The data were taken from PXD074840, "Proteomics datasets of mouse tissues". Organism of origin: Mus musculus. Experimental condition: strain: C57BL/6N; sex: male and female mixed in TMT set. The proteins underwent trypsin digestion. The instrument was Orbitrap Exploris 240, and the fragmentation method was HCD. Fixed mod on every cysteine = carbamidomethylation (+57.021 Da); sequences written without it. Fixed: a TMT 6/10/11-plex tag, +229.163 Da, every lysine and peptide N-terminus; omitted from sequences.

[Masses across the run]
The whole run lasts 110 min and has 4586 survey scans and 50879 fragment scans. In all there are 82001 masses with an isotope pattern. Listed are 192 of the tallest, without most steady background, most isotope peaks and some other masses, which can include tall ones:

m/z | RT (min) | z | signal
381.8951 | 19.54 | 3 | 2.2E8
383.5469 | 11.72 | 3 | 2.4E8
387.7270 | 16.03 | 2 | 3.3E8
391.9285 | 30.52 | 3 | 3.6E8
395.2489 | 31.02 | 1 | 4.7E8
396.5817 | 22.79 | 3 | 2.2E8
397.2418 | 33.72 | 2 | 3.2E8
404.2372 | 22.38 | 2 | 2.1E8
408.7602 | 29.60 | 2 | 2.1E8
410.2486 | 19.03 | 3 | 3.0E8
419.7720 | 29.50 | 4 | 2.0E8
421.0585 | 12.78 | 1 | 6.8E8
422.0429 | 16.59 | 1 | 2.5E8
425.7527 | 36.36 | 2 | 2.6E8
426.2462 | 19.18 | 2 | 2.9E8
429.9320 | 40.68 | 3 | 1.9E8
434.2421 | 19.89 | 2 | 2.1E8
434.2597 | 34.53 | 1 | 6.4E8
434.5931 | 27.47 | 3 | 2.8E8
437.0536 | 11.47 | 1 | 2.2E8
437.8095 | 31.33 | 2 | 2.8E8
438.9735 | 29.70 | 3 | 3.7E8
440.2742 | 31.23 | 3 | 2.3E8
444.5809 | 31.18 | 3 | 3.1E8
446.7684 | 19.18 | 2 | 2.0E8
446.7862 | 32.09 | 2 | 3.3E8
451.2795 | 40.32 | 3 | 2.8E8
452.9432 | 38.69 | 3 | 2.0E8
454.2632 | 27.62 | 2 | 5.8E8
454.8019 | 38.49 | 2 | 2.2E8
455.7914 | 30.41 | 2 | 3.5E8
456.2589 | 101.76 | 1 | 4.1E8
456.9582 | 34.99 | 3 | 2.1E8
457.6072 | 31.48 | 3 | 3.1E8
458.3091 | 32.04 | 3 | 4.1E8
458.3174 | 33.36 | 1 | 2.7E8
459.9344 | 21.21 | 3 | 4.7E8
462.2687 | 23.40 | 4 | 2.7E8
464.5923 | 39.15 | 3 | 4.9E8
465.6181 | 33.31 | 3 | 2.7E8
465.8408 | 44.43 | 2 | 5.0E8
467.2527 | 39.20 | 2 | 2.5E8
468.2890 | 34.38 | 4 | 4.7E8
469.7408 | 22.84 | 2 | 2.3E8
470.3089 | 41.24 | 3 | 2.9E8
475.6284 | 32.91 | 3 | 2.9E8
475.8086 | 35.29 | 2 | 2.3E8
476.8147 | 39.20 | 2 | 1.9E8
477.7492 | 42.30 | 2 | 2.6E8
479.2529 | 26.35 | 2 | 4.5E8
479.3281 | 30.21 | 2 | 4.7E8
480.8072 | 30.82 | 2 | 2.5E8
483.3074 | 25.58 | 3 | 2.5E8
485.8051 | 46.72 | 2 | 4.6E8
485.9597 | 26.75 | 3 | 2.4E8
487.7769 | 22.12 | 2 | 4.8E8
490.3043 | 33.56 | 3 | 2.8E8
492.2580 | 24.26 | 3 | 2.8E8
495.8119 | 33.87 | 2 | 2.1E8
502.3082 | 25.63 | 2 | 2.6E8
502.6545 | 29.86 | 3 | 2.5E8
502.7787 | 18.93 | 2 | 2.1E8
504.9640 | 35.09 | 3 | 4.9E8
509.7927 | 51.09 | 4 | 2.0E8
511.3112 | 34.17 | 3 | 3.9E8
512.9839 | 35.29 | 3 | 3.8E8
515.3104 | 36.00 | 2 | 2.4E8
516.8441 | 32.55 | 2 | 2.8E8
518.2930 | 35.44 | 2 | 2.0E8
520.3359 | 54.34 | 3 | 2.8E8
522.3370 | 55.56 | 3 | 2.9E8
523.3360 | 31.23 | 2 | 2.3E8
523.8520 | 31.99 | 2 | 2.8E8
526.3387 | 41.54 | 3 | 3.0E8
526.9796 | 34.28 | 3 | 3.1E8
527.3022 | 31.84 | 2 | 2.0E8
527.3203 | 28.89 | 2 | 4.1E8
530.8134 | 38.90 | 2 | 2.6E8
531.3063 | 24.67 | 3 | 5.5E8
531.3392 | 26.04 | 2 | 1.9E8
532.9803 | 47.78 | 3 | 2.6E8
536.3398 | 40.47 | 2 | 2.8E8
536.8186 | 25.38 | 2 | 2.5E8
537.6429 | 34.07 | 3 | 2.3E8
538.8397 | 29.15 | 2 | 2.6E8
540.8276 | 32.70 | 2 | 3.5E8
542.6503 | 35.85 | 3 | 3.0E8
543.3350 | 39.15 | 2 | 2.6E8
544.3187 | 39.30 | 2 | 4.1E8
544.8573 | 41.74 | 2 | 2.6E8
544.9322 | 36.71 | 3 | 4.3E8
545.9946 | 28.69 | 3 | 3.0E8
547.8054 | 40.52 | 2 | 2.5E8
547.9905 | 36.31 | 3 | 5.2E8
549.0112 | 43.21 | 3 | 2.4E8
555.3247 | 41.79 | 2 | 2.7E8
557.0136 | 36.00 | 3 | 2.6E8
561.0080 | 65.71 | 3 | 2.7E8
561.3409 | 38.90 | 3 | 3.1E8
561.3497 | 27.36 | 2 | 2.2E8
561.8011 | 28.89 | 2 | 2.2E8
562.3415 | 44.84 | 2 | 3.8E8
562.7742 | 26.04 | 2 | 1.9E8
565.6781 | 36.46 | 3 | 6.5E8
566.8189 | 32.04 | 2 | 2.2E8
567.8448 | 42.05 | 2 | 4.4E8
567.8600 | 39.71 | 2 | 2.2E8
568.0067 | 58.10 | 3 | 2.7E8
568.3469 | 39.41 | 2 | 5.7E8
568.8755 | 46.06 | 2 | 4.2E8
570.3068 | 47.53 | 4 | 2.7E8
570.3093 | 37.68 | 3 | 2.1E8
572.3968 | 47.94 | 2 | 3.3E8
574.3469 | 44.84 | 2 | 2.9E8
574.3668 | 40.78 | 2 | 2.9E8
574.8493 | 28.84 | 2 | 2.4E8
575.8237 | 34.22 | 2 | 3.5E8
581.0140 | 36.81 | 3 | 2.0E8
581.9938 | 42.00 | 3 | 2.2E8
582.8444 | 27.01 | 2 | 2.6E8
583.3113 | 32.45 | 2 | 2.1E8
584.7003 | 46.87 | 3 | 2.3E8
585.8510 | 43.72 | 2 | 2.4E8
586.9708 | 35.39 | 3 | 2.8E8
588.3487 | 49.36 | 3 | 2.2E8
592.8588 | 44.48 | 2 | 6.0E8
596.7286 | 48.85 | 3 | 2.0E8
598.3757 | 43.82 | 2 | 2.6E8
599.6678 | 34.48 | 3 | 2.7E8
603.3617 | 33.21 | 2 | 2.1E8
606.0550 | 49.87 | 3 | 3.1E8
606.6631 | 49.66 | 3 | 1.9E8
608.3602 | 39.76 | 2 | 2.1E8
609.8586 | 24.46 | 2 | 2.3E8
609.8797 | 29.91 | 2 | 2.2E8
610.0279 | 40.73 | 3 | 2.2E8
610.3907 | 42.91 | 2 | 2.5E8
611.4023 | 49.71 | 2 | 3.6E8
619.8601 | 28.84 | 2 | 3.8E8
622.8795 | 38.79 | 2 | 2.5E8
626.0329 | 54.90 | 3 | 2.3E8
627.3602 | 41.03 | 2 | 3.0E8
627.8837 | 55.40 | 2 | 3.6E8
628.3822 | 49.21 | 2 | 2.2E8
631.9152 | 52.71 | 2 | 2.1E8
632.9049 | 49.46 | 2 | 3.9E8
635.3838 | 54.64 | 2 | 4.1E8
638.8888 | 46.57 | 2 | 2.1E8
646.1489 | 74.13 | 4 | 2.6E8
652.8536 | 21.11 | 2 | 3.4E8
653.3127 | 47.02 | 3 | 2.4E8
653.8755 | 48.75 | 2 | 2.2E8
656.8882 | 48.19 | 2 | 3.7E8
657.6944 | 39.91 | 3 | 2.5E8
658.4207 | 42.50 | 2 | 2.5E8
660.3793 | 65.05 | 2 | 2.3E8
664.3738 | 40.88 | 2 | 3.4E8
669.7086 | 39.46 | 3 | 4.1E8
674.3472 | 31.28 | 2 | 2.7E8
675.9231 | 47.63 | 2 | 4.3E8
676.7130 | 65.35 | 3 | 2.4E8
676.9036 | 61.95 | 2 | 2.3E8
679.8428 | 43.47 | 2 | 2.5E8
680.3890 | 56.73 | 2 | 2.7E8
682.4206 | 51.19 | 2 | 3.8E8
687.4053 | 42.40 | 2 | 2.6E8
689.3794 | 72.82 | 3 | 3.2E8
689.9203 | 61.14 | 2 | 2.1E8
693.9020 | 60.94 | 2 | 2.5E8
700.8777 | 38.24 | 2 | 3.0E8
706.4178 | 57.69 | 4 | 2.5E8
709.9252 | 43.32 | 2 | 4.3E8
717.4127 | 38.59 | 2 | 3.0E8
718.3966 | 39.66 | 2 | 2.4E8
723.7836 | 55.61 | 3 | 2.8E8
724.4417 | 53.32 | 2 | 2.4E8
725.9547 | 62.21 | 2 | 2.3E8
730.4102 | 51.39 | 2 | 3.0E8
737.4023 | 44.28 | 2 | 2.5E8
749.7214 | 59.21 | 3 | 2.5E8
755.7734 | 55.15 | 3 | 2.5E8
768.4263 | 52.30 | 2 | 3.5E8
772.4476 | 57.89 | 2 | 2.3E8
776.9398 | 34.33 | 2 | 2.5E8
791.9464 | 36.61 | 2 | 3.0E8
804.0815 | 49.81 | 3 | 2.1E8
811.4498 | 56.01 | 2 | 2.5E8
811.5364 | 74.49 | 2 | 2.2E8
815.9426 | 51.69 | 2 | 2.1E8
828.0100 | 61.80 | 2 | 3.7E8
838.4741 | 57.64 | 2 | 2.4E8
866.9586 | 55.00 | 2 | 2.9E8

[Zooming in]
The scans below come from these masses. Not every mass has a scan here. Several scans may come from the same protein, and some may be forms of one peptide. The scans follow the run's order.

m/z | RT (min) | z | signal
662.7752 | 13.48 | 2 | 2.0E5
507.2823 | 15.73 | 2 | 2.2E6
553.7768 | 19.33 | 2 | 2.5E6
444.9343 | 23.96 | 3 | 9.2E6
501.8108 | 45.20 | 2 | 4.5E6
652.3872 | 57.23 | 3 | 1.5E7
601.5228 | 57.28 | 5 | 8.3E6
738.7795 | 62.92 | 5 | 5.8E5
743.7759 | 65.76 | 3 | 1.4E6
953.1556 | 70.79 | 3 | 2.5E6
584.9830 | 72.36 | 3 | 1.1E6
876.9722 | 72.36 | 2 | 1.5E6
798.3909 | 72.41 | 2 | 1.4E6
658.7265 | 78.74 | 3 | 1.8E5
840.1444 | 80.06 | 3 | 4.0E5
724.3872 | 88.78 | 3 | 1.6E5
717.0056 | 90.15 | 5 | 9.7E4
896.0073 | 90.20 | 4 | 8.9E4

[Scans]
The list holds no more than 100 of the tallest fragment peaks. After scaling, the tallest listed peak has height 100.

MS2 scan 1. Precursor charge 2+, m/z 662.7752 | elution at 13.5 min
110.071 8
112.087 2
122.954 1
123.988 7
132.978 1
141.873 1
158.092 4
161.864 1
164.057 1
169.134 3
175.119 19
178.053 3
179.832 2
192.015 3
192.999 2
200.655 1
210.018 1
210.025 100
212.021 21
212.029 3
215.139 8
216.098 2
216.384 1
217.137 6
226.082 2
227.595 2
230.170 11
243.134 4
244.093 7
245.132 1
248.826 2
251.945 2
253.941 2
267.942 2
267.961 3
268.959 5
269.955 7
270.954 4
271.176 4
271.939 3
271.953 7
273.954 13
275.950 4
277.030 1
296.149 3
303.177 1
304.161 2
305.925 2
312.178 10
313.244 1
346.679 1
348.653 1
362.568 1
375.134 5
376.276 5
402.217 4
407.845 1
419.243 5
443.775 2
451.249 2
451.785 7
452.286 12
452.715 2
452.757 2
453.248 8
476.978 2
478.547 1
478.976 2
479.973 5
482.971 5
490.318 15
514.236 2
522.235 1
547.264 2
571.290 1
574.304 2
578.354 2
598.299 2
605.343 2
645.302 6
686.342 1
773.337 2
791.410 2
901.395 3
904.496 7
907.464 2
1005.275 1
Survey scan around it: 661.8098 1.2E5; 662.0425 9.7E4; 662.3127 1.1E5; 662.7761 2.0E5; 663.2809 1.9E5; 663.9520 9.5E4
Top candidate: unassigned

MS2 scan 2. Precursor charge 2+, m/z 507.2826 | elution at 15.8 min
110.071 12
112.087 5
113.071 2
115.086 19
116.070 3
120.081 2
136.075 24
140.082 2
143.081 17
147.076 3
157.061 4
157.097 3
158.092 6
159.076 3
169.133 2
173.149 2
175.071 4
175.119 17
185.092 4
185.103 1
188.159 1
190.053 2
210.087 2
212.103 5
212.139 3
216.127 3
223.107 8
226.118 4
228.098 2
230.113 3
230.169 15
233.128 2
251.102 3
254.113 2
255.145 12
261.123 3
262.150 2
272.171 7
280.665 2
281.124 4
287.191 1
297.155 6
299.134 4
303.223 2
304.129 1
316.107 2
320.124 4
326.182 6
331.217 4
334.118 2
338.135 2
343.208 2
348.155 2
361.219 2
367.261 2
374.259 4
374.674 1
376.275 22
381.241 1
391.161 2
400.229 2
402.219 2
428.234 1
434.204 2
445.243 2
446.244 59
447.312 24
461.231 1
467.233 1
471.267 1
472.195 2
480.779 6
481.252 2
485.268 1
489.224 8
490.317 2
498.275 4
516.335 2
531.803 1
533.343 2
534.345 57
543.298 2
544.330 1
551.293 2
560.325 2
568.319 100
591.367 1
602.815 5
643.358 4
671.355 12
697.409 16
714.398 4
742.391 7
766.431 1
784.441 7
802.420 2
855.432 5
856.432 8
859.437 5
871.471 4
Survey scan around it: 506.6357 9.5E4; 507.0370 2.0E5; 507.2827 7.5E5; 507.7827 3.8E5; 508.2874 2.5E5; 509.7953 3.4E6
Top candidate: TDPQAPR, probability 99%
Protein: Acyl-CoA dehydrogenase family member 10 (Acad10, Q8K370)
Ions assigned:
112.09	imm R-NH3
158.09	y1-NH3
175.12	y1
230.17	whole tag
255.15	y2-NH3
272.17	y2
297.16	internal-PQA
303.22	a1
326.18	y3-NH3
331.22	b1
343.21	y3
428.23	b2-H2O
446.24	b2
471.27	y4
498.28	precursor-H2O++
543.30	b3
551.29	y5-NH3
568.32	y5
643.36	a4
671.36	b4
714.40	a5
742.39	b5

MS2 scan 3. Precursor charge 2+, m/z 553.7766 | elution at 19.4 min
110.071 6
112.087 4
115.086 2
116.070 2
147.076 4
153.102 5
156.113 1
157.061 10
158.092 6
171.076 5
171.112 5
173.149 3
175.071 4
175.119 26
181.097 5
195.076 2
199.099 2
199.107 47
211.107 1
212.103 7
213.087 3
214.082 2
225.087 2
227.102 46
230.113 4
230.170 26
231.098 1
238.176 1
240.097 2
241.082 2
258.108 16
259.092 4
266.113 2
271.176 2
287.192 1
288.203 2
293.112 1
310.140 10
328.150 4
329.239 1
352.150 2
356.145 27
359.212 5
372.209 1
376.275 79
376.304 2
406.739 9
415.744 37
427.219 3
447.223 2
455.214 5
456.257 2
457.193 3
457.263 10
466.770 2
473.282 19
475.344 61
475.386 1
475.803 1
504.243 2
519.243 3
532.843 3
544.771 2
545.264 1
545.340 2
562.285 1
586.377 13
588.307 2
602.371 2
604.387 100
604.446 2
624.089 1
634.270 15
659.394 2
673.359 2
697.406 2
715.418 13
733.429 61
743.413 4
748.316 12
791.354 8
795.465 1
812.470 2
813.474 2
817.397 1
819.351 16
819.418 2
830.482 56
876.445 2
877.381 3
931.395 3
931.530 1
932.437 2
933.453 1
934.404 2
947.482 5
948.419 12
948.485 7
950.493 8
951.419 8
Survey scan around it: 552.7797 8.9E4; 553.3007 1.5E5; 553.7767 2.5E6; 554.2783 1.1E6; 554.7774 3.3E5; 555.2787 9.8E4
Top candidate: ECDNALR, probability 90%
Protein: Talin-1 (Tln1, P26039) (or a close relative)
Ions assigned:
112.09	imm R-NH3
158.09	y1-NH3
175.12	y1
230.17	whole tag
271.18	y2-NH3
288.20	y2
359.21	b1
456.26	y4-NH3
473.28	y4
519.24	b2
544.77	precursor-H2O++
545.26	precursor-NH3++
588.31	y5
634.27	b3
748.32	b4
791.35	a5
819.35	b5
932.44	b6

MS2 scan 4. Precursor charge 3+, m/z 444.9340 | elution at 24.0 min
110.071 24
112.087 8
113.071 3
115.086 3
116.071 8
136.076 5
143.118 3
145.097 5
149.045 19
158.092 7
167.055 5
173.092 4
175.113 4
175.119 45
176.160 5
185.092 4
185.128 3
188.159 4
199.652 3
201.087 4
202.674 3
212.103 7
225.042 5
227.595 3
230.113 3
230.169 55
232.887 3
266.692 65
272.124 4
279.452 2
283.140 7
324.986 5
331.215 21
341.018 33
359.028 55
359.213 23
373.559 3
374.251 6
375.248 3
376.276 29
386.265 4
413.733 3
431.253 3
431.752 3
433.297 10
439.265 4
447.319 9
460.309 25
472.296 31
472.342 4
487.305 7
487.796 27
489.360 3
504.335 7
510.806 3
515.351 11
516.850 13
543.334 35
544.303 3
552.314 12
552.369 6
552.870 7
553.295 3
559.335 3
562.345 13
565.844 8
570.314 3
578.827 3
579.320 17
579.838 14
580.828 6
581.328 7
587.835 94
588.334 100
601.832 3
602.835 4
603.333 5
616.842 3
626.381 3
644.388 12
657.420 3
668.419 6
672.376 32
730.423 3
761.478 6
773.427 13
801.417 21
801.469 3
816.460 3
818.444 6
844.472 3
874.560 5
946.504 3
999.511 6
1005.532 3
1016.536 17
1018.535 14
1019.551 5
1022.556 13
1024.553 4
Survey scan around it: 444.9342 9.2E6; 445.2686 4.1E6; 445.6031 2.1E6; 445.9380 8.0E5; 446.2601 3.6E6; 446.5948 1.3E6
Top candidate: ELAEEKR, probability 95%
Protein: Ferritin light chain 1 (Ftl1, P29391) (or a close relative)
Ions assigned:
112.09	imm R-NH3
158.09	y1-NH3
175.12	y1
230.17	whole tag
266.69	y2++
331.22	y3++
359.21	b1
431.25	y5++
472.30	b2
487.80	y6++
515.35	y2-NH3
543.33	b3
579.84	b6++
644.39	y3-NH3
672.38	b4
773.43	a5
801.42	b5
844.47	y5-NH3

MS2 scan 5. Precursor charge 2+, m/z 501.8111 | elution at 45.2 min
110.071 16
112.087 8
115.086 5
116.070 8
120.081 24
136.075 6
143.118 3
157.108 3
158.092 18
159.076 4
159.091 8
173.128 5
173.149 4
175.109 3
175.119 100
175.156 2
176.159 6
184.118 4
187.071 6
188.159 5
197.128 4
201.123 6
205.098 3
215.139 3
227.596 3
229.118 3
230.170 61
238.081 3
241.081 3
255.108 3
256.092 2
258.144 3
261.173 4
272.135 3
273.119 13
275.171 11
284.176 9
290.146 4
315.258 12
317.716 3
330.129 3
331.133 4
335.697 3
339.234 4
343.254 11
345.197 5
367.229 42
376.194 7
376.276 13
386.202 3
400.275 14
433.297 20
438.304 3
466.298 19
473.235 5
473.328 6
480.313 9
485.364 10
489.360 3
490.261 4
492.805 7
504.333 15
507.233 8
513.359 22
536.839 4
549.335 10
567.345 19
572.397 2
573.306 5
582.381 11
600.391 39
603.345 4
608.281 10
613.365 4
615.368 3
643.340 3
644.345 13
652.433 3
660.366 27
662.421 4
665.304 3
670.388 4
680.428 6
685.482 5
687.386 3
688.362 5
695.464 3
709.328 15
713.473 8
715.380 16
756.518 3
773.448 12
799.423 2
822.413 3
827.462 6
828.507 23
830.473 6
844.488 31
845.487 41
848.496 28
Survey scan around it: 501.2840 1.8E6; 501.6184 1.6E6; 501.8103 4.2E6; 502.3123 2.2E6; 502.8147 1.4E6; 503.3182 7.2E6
Top candidate: LGISLDR, probability 99%
Protein: NADH dehydrogenase [ubiquinone] iron-sulfur protein 5 (Ndufs5, Q99LY9)
Ions assigned:
112.09	imm R-NH3
157.11	y1-H2O
158.09	y1-NH3
175.12	y1
230.17	whole tag
258.14	internal-GIS
272.14	y2-H2O
273.12	y2-NH3
290.15	y2
315.26	a1
343.25	b1
386.20	y3-NH3
400.28	b2
473.24	y4-NH3
485.36	a3
490.26	y4
492.81	precursor-H2O++
513.36	b3
572.40	a4
582.38	b4-H2O
600.39	b4
603.35	y5
643.34	y6-NH3
660.37	y6
685.48	a5
695.46	b5-H2O
713.47	b5
828.51	b6

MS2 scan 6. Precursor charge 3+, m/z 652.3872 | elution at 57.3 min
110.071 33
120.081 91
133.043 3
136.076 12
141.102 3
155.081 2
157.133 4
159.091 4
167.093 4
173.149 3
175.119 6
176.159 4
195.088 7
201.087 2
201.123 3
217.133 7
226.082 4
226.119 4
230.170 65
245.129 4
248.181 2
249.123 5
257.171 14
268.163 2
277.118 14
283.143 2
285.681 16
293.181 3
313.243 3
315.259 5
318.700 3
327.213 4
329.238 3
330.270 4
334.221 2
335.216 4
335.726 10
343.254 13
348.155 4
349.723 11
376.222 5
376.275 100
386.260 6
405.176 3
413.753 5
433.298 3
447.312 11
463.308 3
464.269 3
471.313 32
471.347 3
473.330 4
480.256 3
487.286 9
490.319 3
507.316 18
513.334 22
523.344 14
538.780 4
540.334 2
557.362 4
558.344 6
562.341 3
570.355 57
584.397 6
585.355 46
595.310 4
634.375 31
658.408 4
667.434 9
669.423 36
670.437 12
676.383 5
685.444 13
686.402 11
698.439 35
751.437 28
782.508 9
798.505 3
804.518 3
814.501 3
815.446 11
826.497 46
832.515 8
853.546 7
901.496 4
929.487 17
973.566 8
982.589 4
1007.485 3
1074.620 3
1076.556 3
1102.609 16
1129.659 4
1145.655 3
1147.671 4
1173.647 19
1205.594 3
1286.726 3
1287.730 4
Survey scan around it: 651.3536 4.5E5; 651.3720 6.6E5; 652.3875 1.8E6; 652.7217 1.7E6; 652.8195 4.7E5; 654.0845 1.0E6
Top candidate: IQNIQFEAIVGHK, probability 99%
Protein: Isoform 2 of 17-beta-hydroxysteroid dehydrogenase 13 (Hsd17b13, Q8VCR2-2)
Ions assigned:
110.07	imm H
120.08	imm F
167.09	internal-GH-CO
195.09	internal-GH
201.09	internal-EA
230.17	whole tag
249.12	internal-FE-CO
257.17	y2++
277.12	internal-FE
285.68	y3++
315.26	a1
335.22	y4++
343.25	b1
348.16	internal-FEA
376.28	y1
405.18	internal-QFE
471.31	b2
513.33	y2
557.36	a3
570.36	y3
585.36	b3
669.42	y4
698.44	b4
782.51	y5
798.51	a5
826.50	b5
853.55	y6
973.57	b6
982.59	y7
1074.62	a7
1102.61	b7
1129.66	y8
1145.66	a8
1173.65	b8
1286.73	b9
1287.73	b9 iso1

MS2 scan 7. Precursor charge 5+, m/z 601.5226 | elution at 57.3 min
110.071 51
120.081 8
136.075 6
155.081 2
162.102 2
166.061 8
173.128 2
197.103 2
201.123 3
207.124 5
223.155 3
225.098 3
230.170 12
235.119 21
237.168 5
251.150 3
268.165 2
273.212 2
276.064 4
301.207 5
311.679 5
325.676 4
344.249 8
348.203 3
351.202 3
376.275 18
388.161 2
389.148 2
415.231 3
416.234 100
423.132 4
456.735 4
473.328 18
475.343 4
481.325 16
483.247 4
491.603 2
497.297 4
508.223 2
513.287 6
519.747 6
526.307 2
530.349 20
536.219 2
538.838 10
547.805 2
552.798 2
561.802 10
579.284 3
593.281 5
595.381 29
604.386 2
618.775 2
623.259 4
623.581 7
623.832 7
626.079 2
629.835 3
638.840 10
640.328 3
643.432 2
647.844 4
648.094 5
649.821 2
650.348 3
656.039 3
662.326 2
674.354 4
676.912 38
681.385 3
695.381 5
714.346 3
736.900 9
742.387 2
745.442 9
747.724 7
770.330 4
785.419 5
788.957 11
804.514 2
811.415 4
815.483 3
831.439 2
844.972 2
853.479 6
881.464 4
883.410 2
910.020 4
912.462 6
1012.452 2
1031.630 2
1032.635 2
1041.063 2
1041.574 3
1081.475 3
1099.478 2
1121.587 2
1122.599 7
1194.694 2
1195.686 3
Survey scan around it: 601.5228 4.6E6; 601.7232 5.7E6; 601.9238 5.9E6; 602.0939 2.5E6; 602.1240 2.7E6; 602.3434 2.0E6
Top candidate: ADPHLCDFLESHYLDKEVK, probability 99%
Protein: a variant or close relative of Ferritin light chain 1 (Ftl1, P29391)
Ions assigned:
110.07	imm H
120.08	imm F
136.08	imm Y
197.10	internal-SH-CO
207.12	internal-PH-CO
223.16	internal-HL-CO
225.10	internal-SH
230.17	whole tag
235.12	internal-PH
251.15	internal-HL
273.21	a1
276.06	internal-CD
301.21	b1
325.68	b4++
348.20	internal-PHL
376.28	y1
388.16	internal-SHY
389.15	internal-LCD
416.23	b2
423.13	internal-CDF
475.34	y2
481.33	y4++
497.30	y8+++
513.29	b3
519.75	b7++
526.31	y9+++
536.22	internal-LCDF
538.84	y5++
593.28	b8++
595.38	y6++
604.39	y3
623.26	internal-PHLCD
649.82	b9++
650.35	b4
656.04	y12+++
676.91	y7++
714.35	b10++
745.44	y8++
747.72	y14+++
770.33	internal-PHLCDF
785.42	y15+++
788.96	y9++
844.97	y10-NH3++
853.48	y10++
910.02	y11++
1041.06	y13++
1041.57	y13++ iso1
Likely interfering peptide: SLEDHTPLPGITVGDIGPK, charge 4, m/z 601.84; its peaks: y2 473.33, y3 530.35, y4 643.43, b4 674.35, b5 811.42, y6 815.48, b6 912.46, b8 1122.60

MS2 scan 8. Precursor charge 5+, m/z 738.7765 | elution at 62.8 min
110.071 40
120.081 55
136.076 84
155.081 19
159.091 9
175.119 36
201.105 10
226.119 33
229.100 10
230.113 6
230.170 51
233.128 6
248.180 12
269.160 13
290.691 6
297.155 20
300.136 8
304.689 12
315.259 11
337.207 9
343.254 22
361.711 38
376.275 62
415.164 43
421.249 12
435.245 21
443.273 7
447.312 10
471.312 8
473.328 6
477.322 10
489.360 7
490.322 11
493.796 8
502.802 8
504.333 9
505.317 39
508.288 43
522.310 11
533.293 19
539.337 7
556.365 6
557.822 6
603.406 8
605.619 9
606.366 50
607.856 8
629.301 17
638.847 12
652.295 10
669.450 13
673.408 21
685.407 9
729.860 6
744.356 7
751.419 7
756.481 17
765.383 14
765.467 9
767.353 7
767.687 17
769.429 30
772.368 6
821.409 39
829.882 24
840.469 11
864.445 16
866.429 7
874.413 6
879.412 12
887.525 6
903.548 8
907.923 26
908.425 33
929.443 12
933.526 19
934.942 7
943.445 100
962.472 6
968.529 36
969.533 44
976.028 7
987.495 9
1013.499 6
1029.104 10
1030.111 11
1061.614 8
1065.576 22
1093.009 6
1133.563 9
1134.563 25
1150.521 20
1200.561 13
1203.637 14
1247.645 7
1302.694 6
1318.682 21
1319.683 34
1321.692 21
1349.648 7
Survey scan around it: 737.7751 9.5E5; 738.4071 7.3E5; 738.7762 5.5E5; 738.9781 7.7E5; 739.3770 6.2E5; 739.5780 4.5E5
Top candidate: DCFIVYQGHHGDVGAPMADVILPGAAYTEK, probability 99%
Protein: NADH-ubiquinone oxidoreductase 75 kDa subunit, mitochondrial (Ndufs1, Q91VD9)
Ions assigned:
110.07	imm H
120.08	imm F
136.08	imm Y
155.08	internal-PG
201.11	internal-PM-CO
226.12	internal-GAP
229.10	internal-PM
230.17	whole tag
297.16	internal-PGAA
300.14	internal-APM
376.28	y1
415.16	internal-PMAD
505.32	y2
533.29	y8++
605.62	b14+++
606.37	y3
629.30	b15+++
652.30	b3
751.42	y4-H2O
765.38	b4
767.35	b19+++
767.69	b19+++ iso1
769.43	y4
772.37	b11++
829.88	b12++
840.47	y5
864.45	b5
879.41	b13++
907.92	b14++
908.43	b14++ iso1
934.94	b15-NH3++
943.45	b15++
968.53	y7
969.53	y7 iso1
1065.58	y8
1093.01	b18++
1150.52	b19++
1349.65	b9

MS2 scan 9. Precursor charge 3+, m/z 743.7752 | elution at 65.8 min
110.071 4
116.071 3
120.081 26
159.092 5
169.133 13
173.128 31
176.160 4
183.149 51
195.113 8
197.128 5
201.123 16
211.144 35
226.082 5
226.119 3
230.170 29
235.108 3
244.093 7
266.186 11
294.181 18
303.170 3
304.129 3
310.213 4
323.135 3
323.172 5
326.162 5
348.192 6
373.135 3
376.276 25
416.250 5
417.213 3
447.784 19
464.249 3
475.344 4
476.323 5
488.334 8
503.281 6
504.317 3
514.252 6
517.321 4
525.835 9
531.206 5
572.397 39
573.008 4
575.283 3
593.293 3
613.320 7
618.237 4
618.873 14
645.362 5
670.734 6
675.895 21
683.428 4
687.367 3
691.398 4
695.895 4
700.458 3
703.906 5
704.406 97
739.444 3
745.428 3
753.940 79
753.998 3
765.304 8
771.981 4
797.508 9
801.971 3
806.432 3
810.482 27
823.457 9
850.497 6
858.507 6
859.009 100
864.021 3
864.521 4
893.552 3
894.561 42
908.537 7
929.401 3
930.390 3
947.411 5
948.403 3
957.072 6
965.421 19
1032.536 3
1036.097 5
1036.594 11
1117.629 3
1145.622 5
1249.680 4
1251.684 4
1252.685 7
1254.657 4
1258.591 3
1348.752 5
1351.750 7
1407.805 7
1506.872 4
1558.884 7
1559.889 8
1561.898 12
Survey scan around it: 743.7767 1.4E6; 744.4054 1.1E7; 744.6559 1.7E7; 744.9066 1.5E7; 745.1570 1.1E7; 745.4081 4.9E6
Top candidate: WSPSPLIEDLKEK, probability 90%
Protein: Acyl-CoA dehydrogenase family member 10 (Acad10, Q8K370)
Ions assigned:
159.09	imm W
230.17	whole tag
376.28	y1
416.25	b1
488.33	y4++
503.28	b2
687.37	b4
771.98	y9++
864.02	y11++
864.52	y11++ iso1
1254.66	b9

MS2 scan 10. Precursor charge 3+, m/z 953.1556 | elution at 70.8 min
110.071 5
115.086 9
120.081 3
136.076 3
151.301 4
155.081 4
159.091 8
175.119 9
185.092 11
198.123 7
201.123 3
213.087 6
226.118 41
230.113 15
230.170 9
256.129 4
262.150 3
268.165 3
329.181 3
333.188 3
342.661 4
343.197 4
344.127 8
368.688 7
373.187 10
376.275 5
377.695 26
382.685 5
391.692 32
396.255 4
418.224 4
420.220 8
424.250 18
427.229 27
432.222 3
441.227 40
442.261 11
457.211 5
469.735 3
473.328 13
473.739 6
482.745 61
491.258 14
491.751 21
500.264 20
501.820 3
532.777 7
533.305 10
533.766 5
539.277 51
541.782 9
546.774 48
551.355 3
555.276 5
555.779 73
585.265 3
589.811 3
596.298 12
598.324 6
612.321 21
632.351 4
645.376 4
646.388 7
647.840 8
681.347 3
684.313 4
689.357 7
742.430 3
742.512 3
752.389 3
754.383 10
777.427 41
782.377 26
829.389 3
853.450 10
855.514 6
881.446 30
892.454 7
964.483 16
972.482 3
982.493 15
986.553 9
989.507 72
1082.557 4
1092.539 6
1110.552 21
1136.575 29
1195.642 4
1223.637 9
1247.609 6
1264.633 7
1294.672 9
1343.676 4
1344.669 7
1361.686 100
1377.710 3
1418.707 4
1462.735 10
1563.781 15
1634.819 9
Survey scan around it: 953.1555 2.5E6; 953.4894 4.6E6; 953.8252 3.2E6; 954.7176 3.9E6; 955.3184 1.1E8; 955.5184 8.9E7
Top candidate: no reliable match

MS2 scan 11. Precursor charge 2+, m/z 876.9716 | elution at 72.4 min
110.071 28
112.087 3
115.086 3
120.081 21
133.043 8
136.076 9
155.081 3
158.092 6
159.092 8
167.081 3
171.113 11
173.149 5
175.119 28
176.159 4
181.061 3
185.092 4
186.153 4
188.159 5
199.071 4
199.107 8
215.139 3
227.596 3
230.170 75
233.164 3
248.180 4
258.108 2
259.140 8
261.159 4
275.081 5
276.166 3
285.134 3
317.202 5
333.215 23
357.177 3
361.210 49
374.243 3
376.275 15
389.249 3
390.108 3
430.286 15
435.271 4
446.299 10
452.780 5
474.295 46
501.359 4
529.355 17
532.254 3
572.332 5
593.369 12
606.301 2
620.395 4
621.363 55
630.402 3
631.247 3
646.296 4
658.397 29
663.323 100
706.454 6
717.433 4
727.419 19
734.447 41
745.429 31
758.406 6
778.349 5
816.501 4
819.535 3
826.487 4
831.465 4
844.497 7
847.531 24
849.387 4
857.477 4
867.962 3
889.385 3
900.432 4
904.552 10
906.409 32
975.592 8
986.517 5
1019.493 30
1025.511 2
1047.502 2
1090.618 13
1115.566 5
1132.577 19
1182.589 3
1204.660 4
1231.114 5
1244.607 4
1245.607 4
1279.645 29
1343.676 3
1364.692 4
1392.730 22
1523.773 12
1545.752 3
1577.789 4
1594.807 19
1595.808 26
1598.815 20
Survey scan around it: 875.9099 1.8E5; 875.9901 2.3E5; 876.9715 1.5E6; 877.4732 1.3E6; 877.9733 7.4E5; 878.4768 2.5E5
Top candidate: MLFLLGADGGCITR, probability 99%
Protein: NADH-ubiquinone oxidoreductase 75 kDa subunit, mitochondrial (Ndufs1, Q91VD9)
Ions assigned:
112.09	imm R-NH3
120.08	imm F
133.04	imm C(cam)
158.09	y1-NH3
171.11	internal-LG
175.12	y1
215.14	internal-IT
230.17	whole tag
233.16	internal-LF-CO
259.14	y2-NH3
261.16	internal-LF
275.08	internal-GGC
276.17	y2
333.22	a1
357.18	internal-LGAD
361.21	b1
374.24	internal-LFL
389.25	y3
390.11	internal-DGGC
446.30	a2
474.30	b2
532.25	y4-NH3
593.37	a3
606.30	y5
621.36	b3
646.30	y6-NH3
663.32	y6
706.45	a4
734.45	b4
778.35	y7
819.54	a5
847.53	b5
849.39	y8
867.96	precursor-H2O++
889.39	y9-NH3
904.55	b6
906.41	y9
975.59	b7
1019.49	y10
1090.62	b8
1132.58	y11
1204.66	b10
1279.65	y12
1364.69	b11
1392.73	y13

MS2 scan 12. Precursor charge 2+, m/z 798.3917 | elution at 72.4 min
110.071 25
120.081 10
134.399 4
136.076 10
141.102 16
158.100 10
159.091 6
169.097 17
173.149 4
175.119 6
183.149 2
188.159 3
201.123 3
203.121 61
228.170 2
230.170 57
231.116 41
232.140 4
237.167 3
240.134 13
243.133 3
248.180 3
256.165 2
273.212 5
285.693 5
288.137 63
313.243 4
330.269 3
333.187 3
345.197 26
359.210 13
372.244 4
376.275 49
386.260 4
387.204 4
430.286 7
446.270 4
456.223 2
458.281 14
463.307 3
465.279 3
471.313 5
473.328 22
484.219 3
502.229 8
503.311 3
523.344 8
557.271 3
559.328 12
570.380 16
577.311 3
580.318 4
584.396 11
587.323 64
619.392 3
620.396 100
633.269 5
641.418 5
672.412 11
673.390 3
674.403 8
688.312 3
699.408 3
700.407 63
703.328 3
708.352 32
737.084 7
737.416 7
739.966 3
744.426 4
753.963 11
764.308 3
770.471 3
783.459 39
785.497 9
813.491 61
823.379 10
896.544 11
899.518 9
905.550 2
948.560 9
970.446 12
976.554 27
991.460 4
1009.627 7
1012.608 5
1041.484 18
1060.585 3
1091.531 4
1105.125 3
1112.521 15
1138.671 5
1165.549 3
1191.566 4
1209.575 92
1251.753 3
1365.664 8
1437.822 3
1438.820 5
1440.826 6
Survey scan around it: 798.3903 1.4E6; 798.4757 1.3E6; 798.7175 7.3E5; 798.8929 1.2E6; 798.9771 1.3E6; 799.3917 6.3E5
Top candidate: unassigned
Seems to contain ions of: DLELLYPFK, charge 2, m/z 798.48; its peaks: y1 376.28, b2 458.28, y2 523.34, b3 587.32, y3 620.40, b4 700.41, y4 783.46, b5 813.49, y5 896.54, b6 976.55, y6 1009.63, y7 1138.67, y8 1251.75

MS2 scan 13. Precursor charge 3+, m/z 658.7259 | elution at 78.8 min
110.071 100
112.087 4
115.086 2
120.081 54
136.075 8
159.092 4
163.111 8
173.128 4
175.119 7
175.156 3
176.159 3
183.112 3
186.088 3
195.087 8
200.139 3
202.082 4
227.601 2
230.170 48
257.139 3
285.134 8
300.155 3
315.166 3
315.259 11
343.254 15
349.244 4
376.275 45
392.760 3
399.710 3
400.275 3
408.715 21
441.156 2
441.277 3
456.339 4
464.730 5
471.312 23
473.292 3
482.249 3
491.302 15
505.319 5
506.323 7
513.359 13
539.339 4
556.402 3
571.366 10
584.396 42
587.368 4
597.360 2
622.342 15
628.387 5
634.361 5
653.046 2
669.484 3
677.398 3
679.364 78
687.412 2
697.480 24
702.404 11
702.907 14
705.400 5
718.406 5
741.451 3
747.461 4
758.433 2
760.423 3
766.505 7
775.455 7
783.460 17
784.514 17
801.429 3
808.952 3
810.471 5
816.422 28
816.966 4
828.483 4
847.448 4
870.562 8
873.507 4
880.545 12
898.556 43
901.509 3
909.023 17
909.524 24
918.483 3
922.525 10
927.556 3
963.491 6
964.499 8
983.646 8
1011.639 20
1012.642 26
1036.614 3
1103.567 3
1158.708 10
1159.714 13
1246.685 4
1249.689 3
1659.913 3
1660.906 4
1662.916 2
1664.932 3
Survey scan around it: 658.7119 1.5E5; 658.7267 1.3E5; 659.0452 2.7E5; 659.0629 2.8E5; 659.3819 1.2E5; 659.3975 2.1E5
Top candidate: LLDGFFIRPFYK, probability 99%
Protein: E3 ubiquitin-protein ligase NEDD4 (Nedd4, P46935) (or a close relative)
Ions assigned:
112.09	imm R-NH3
120.08	imm F
136.08	imm Y
230.17	whole tag
315.26	a1
343.25	b1
376.28	y1
456.34	b2
539.34	y2
571.37	b3
628.39	b4
653.05	precursor-NH3+++
702.40	y9++
702.91	y9++ iso1
747.46	a5
775.46	b5
783.46	y4
922.53	b6
Likely interfering peptide: LQLLSNLFHGMDK, charge 3, m/z 658.71; its peaks: b2 471.31, y2 491.30, b3 584.40, y3 622.34, y4 679.36, b4 697.48, b5 784.51, y5 816.42, b6 898.56, y6 963.49, b7 1011.64, b8 1158.71

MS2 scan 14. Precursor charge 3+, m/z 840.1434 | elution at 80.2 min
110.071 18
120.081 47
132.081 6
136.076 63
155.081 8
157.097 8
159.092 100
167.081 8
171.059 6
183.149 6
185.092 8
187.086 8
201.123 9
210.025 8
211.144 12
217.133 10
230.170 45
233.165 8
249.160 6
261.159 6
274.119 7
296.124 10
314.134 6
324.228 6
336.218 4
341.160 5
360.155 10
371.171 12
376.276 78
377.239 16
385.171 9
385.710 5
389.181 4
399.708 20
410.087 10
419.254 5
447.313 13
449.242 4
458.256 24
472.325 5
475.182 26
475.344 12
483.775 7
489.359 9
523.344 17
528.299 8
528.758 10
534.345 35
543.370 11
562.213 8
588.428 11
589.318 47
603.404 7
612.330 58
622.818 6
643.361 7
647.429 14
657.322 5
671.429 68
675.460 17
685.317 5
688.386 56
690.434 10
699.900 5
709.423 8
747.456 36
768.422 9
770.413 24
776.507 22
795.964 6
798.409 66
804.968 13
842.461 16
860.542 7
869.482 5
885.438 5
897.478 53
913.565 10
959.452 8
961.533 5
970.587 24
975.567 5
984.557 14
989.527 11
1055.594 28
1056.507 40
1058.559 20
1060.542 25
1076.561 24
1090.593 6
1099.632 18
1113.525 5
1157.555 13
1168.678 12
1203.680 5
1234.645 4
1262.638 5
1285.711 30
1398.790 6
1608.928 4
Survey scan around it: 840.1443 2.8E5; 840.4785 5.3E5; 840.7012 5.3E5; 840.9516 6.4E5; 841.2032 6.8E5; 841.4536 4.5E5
Top candidate: LSLQPSEAIFLDDLGSNLK, probability 99%
Protein: Acyl-CoA dehydrogenase family member 10 (Acad10, Q8K370)
Ions assigned:
120.08	imm F
230.17	whole tag
296.12	internal-PSE-H2O
314.13	internal-PSE
376.28	y1
385.17	internal-PSEA
489.36	y2
543.37	b3
603.40	y3
671.43	b4
690.43	y4
747.46	y5
860.54	y6
975.57	y7
984.56	b7
1055.59	b8
1090.59	y8
1168.68	b9
1203.68	y9

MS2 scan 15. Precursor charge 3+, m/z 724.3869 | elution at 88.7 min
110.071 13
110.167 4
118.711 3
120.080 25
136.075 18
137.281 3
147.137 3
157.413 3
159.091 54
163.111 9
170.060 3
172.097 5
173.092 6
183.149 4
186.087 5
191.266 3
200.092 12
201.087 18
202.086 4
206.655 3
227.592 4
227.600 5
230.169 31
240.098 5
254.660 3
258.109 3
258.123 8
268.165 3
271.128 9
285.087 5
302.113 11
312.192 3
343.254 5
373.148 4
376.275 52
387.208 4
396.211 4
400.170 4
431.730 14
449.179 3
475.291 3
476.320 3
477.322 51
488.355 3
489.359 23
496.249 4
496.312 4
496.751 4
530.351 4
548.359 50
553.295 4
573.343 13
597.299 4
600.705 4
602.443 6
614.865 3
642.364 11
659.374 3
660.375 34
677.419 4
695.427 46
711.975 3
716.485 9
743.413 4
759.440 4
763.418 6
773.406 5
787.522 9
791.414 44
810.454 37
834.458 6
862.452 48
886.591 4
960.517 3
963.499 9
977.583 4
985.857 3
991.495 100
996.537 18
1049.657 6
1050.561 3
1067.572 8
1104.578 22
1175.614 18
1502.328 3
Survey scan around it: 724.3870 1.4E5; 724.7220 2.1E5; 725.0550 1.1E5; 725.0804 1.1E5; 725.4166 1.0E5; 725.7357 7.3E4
Top candidate: LTESMAELAWDFATK, probability 99%
Protein: Acyl-CoA dehydrogenase family member 10 (Acad10, Q8K370)
Ions assigned:
120.08	imm F
159.09	imm W
173.09	internal-AT
201.09	internal-AE
230.17	whole tag
258.12	internal-AW
302.11	internal-WD
343.25	b1
373.15	internal-AWD
376.28	y1
449.18	internal-WDF
477.32	y2
530.35	y3-H2O
548.36	y3
573.34	b3
642.36	b4-H2O
660.38	b4
677.42	y4-H2O
695.43	y4
763.42	a5
773.41	b5-H2O
791.41	b5
810.45	y5
834.46	a6
862.45	b6
963.50	a7
991.50	b7
996.54	y6
1067.57	y7
1104.58	b8
1175.61	b9

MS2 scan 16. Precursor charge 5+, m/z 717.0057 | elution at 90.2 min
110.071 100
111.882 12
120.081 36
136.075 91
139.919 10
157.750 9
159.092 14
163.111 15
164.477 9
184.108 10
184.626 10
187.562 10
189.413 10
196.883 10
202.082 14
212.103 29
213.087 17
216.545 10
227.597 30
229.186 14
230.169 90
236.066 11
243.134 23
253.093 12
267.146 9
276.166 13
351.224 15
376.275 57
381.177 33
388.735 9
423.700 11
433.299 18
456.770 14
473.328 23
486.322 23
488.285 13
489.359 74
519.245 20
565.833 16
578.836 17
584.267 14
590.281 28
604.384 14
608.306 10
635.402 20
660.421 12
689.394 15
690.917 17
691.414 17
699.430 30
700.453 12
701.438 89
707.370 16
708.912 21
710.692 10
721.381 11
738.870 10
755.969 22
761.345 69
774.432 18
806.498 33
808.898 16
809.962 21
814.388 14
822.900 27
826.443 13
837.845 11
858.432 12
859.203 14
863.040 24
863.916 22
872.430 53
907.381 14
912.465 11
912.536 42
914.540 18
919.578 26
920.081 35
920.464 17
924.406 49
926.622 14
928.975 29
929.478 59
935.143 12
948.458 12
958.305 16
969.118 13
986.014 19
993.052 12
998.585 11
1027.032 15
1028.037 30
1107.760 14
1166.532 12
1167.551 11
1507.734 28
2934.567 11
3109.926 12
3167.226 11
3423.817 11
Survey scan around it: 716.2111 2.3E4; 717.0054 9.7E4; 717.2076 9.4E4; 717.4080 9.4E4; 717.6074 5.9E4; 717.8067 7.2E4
Top candidate: ECANGYLELLDHVLLTLQKPNPDLK, probability 99%
Protein: Talin-1 (Tln1, P26039)
Ions assigned:
110.07	imm H
136.08	imm Y
184.11	internal-PN-CO
212.10	internal-PN
213.09	internal-PD
230.17	whole tag
243.13	internal-LE
253.09	internal-DH
351.22	y4++
376.28	y1
456.77	y6++
486.32	internal-QK
489.36	y2
519.25	b2
590.28	b3
604.38	y3
635.40	y7++
690.92	y8-NH3++
691.41	y8-NH3++ iso1
699.43	y8++
700.45	internal-TLQK
701.44	y4
755.97	y9++
761.35	b5
806.50	y10++
814.39	b12-NH3++
822.90	b12++
863.04	y11++
863.92	b13-NH3++
872.43	b13++
907.38	b6-NH3
912.54	y6
919.58	y12++
920.08	y12++ iso1
920.46	b14-NH3++
924.41	b6
928.98	b14++
929.48	b14++ iso1
969.12	y13++
1027.03	b16-H2O++
1166.53	b8
1507.73	b11

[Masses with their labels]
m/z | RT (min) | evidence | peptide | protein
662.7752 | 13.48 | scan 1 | unknown | -
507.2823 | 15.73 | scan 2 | TDPQAPR | Acad10
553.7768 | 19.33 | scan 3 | ECDNALR | Tln1 (or a close relative)
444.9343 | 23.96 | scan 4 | ELAEEKR | Ftl1 (or a close relative)
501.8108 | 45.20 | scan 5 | LGISLDR | Ndufs5
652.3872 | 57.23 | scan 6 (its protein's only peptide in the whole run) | IQNIQFEAIVGHK | Hsd17b13 (rests on one peptide)
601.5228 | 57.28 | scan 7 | ADPHLCDFLESHYLDKEVK | a variant or close relative of Ftl1
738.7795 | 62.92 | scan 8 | DCFIVYQGHHGDVGAPMADVILPGAAYTEK | Ndufs1
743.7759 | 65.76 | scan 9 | WSPSPLIEDLKEK | Acad10
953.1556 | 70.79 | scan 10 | unknown | -
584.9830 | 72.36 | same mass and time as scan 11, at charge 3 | MLFLLGADGGCITR | Ndufs1
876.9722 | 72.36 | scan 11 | MLFLLGADGGCITR | Ndufs1
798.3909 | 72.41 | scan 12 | unknown | -
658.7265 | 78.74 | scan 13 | LLDGFFIRPFYK | Nedd4 (or a close relative)
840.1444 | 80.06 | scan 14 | LSLQPSEAIFLDDLGSNLK | Acad10
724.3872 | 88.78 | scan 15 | LTESMAELAWDFATK | Acad10
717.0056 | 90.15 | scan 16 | ECANGYLELLDHVLLTLQKPNPDLK | Tln1
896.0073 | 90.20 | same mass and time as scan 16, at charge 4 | ECANGYLELLDHVLLTLQKPNPDLK | Tln1

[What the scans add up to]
- Scans 2, 9, 14 and 15: 4 peptides of Acyl-CoA dehydrogenase family member 10 (Acad10, Q8K370). These scans cover residues 201-219, 585-599, 695-707 and 844-850 of its 1069 residues.
- Scans 3 and 16: 2 peptides of Talin-1 (Tln1, P26039). These scans cover residues 1362-1368 and 2242-2266 of its 2541 residues. 1 of the peptides could also come from a close relative.
- Scans 4 and 7: 2 peptides of Ferritin light chain 1 (Ftl1, P29391) or of its close relatives.
- Scans 8 and 11: 2 peptides of NADH-ubiquinone oxidoreductase 75 kDa subunit, mitochondrial (Ndufs1, Q91VD9). These scans cover residues 544-557 and 563-592 of its 727 residues.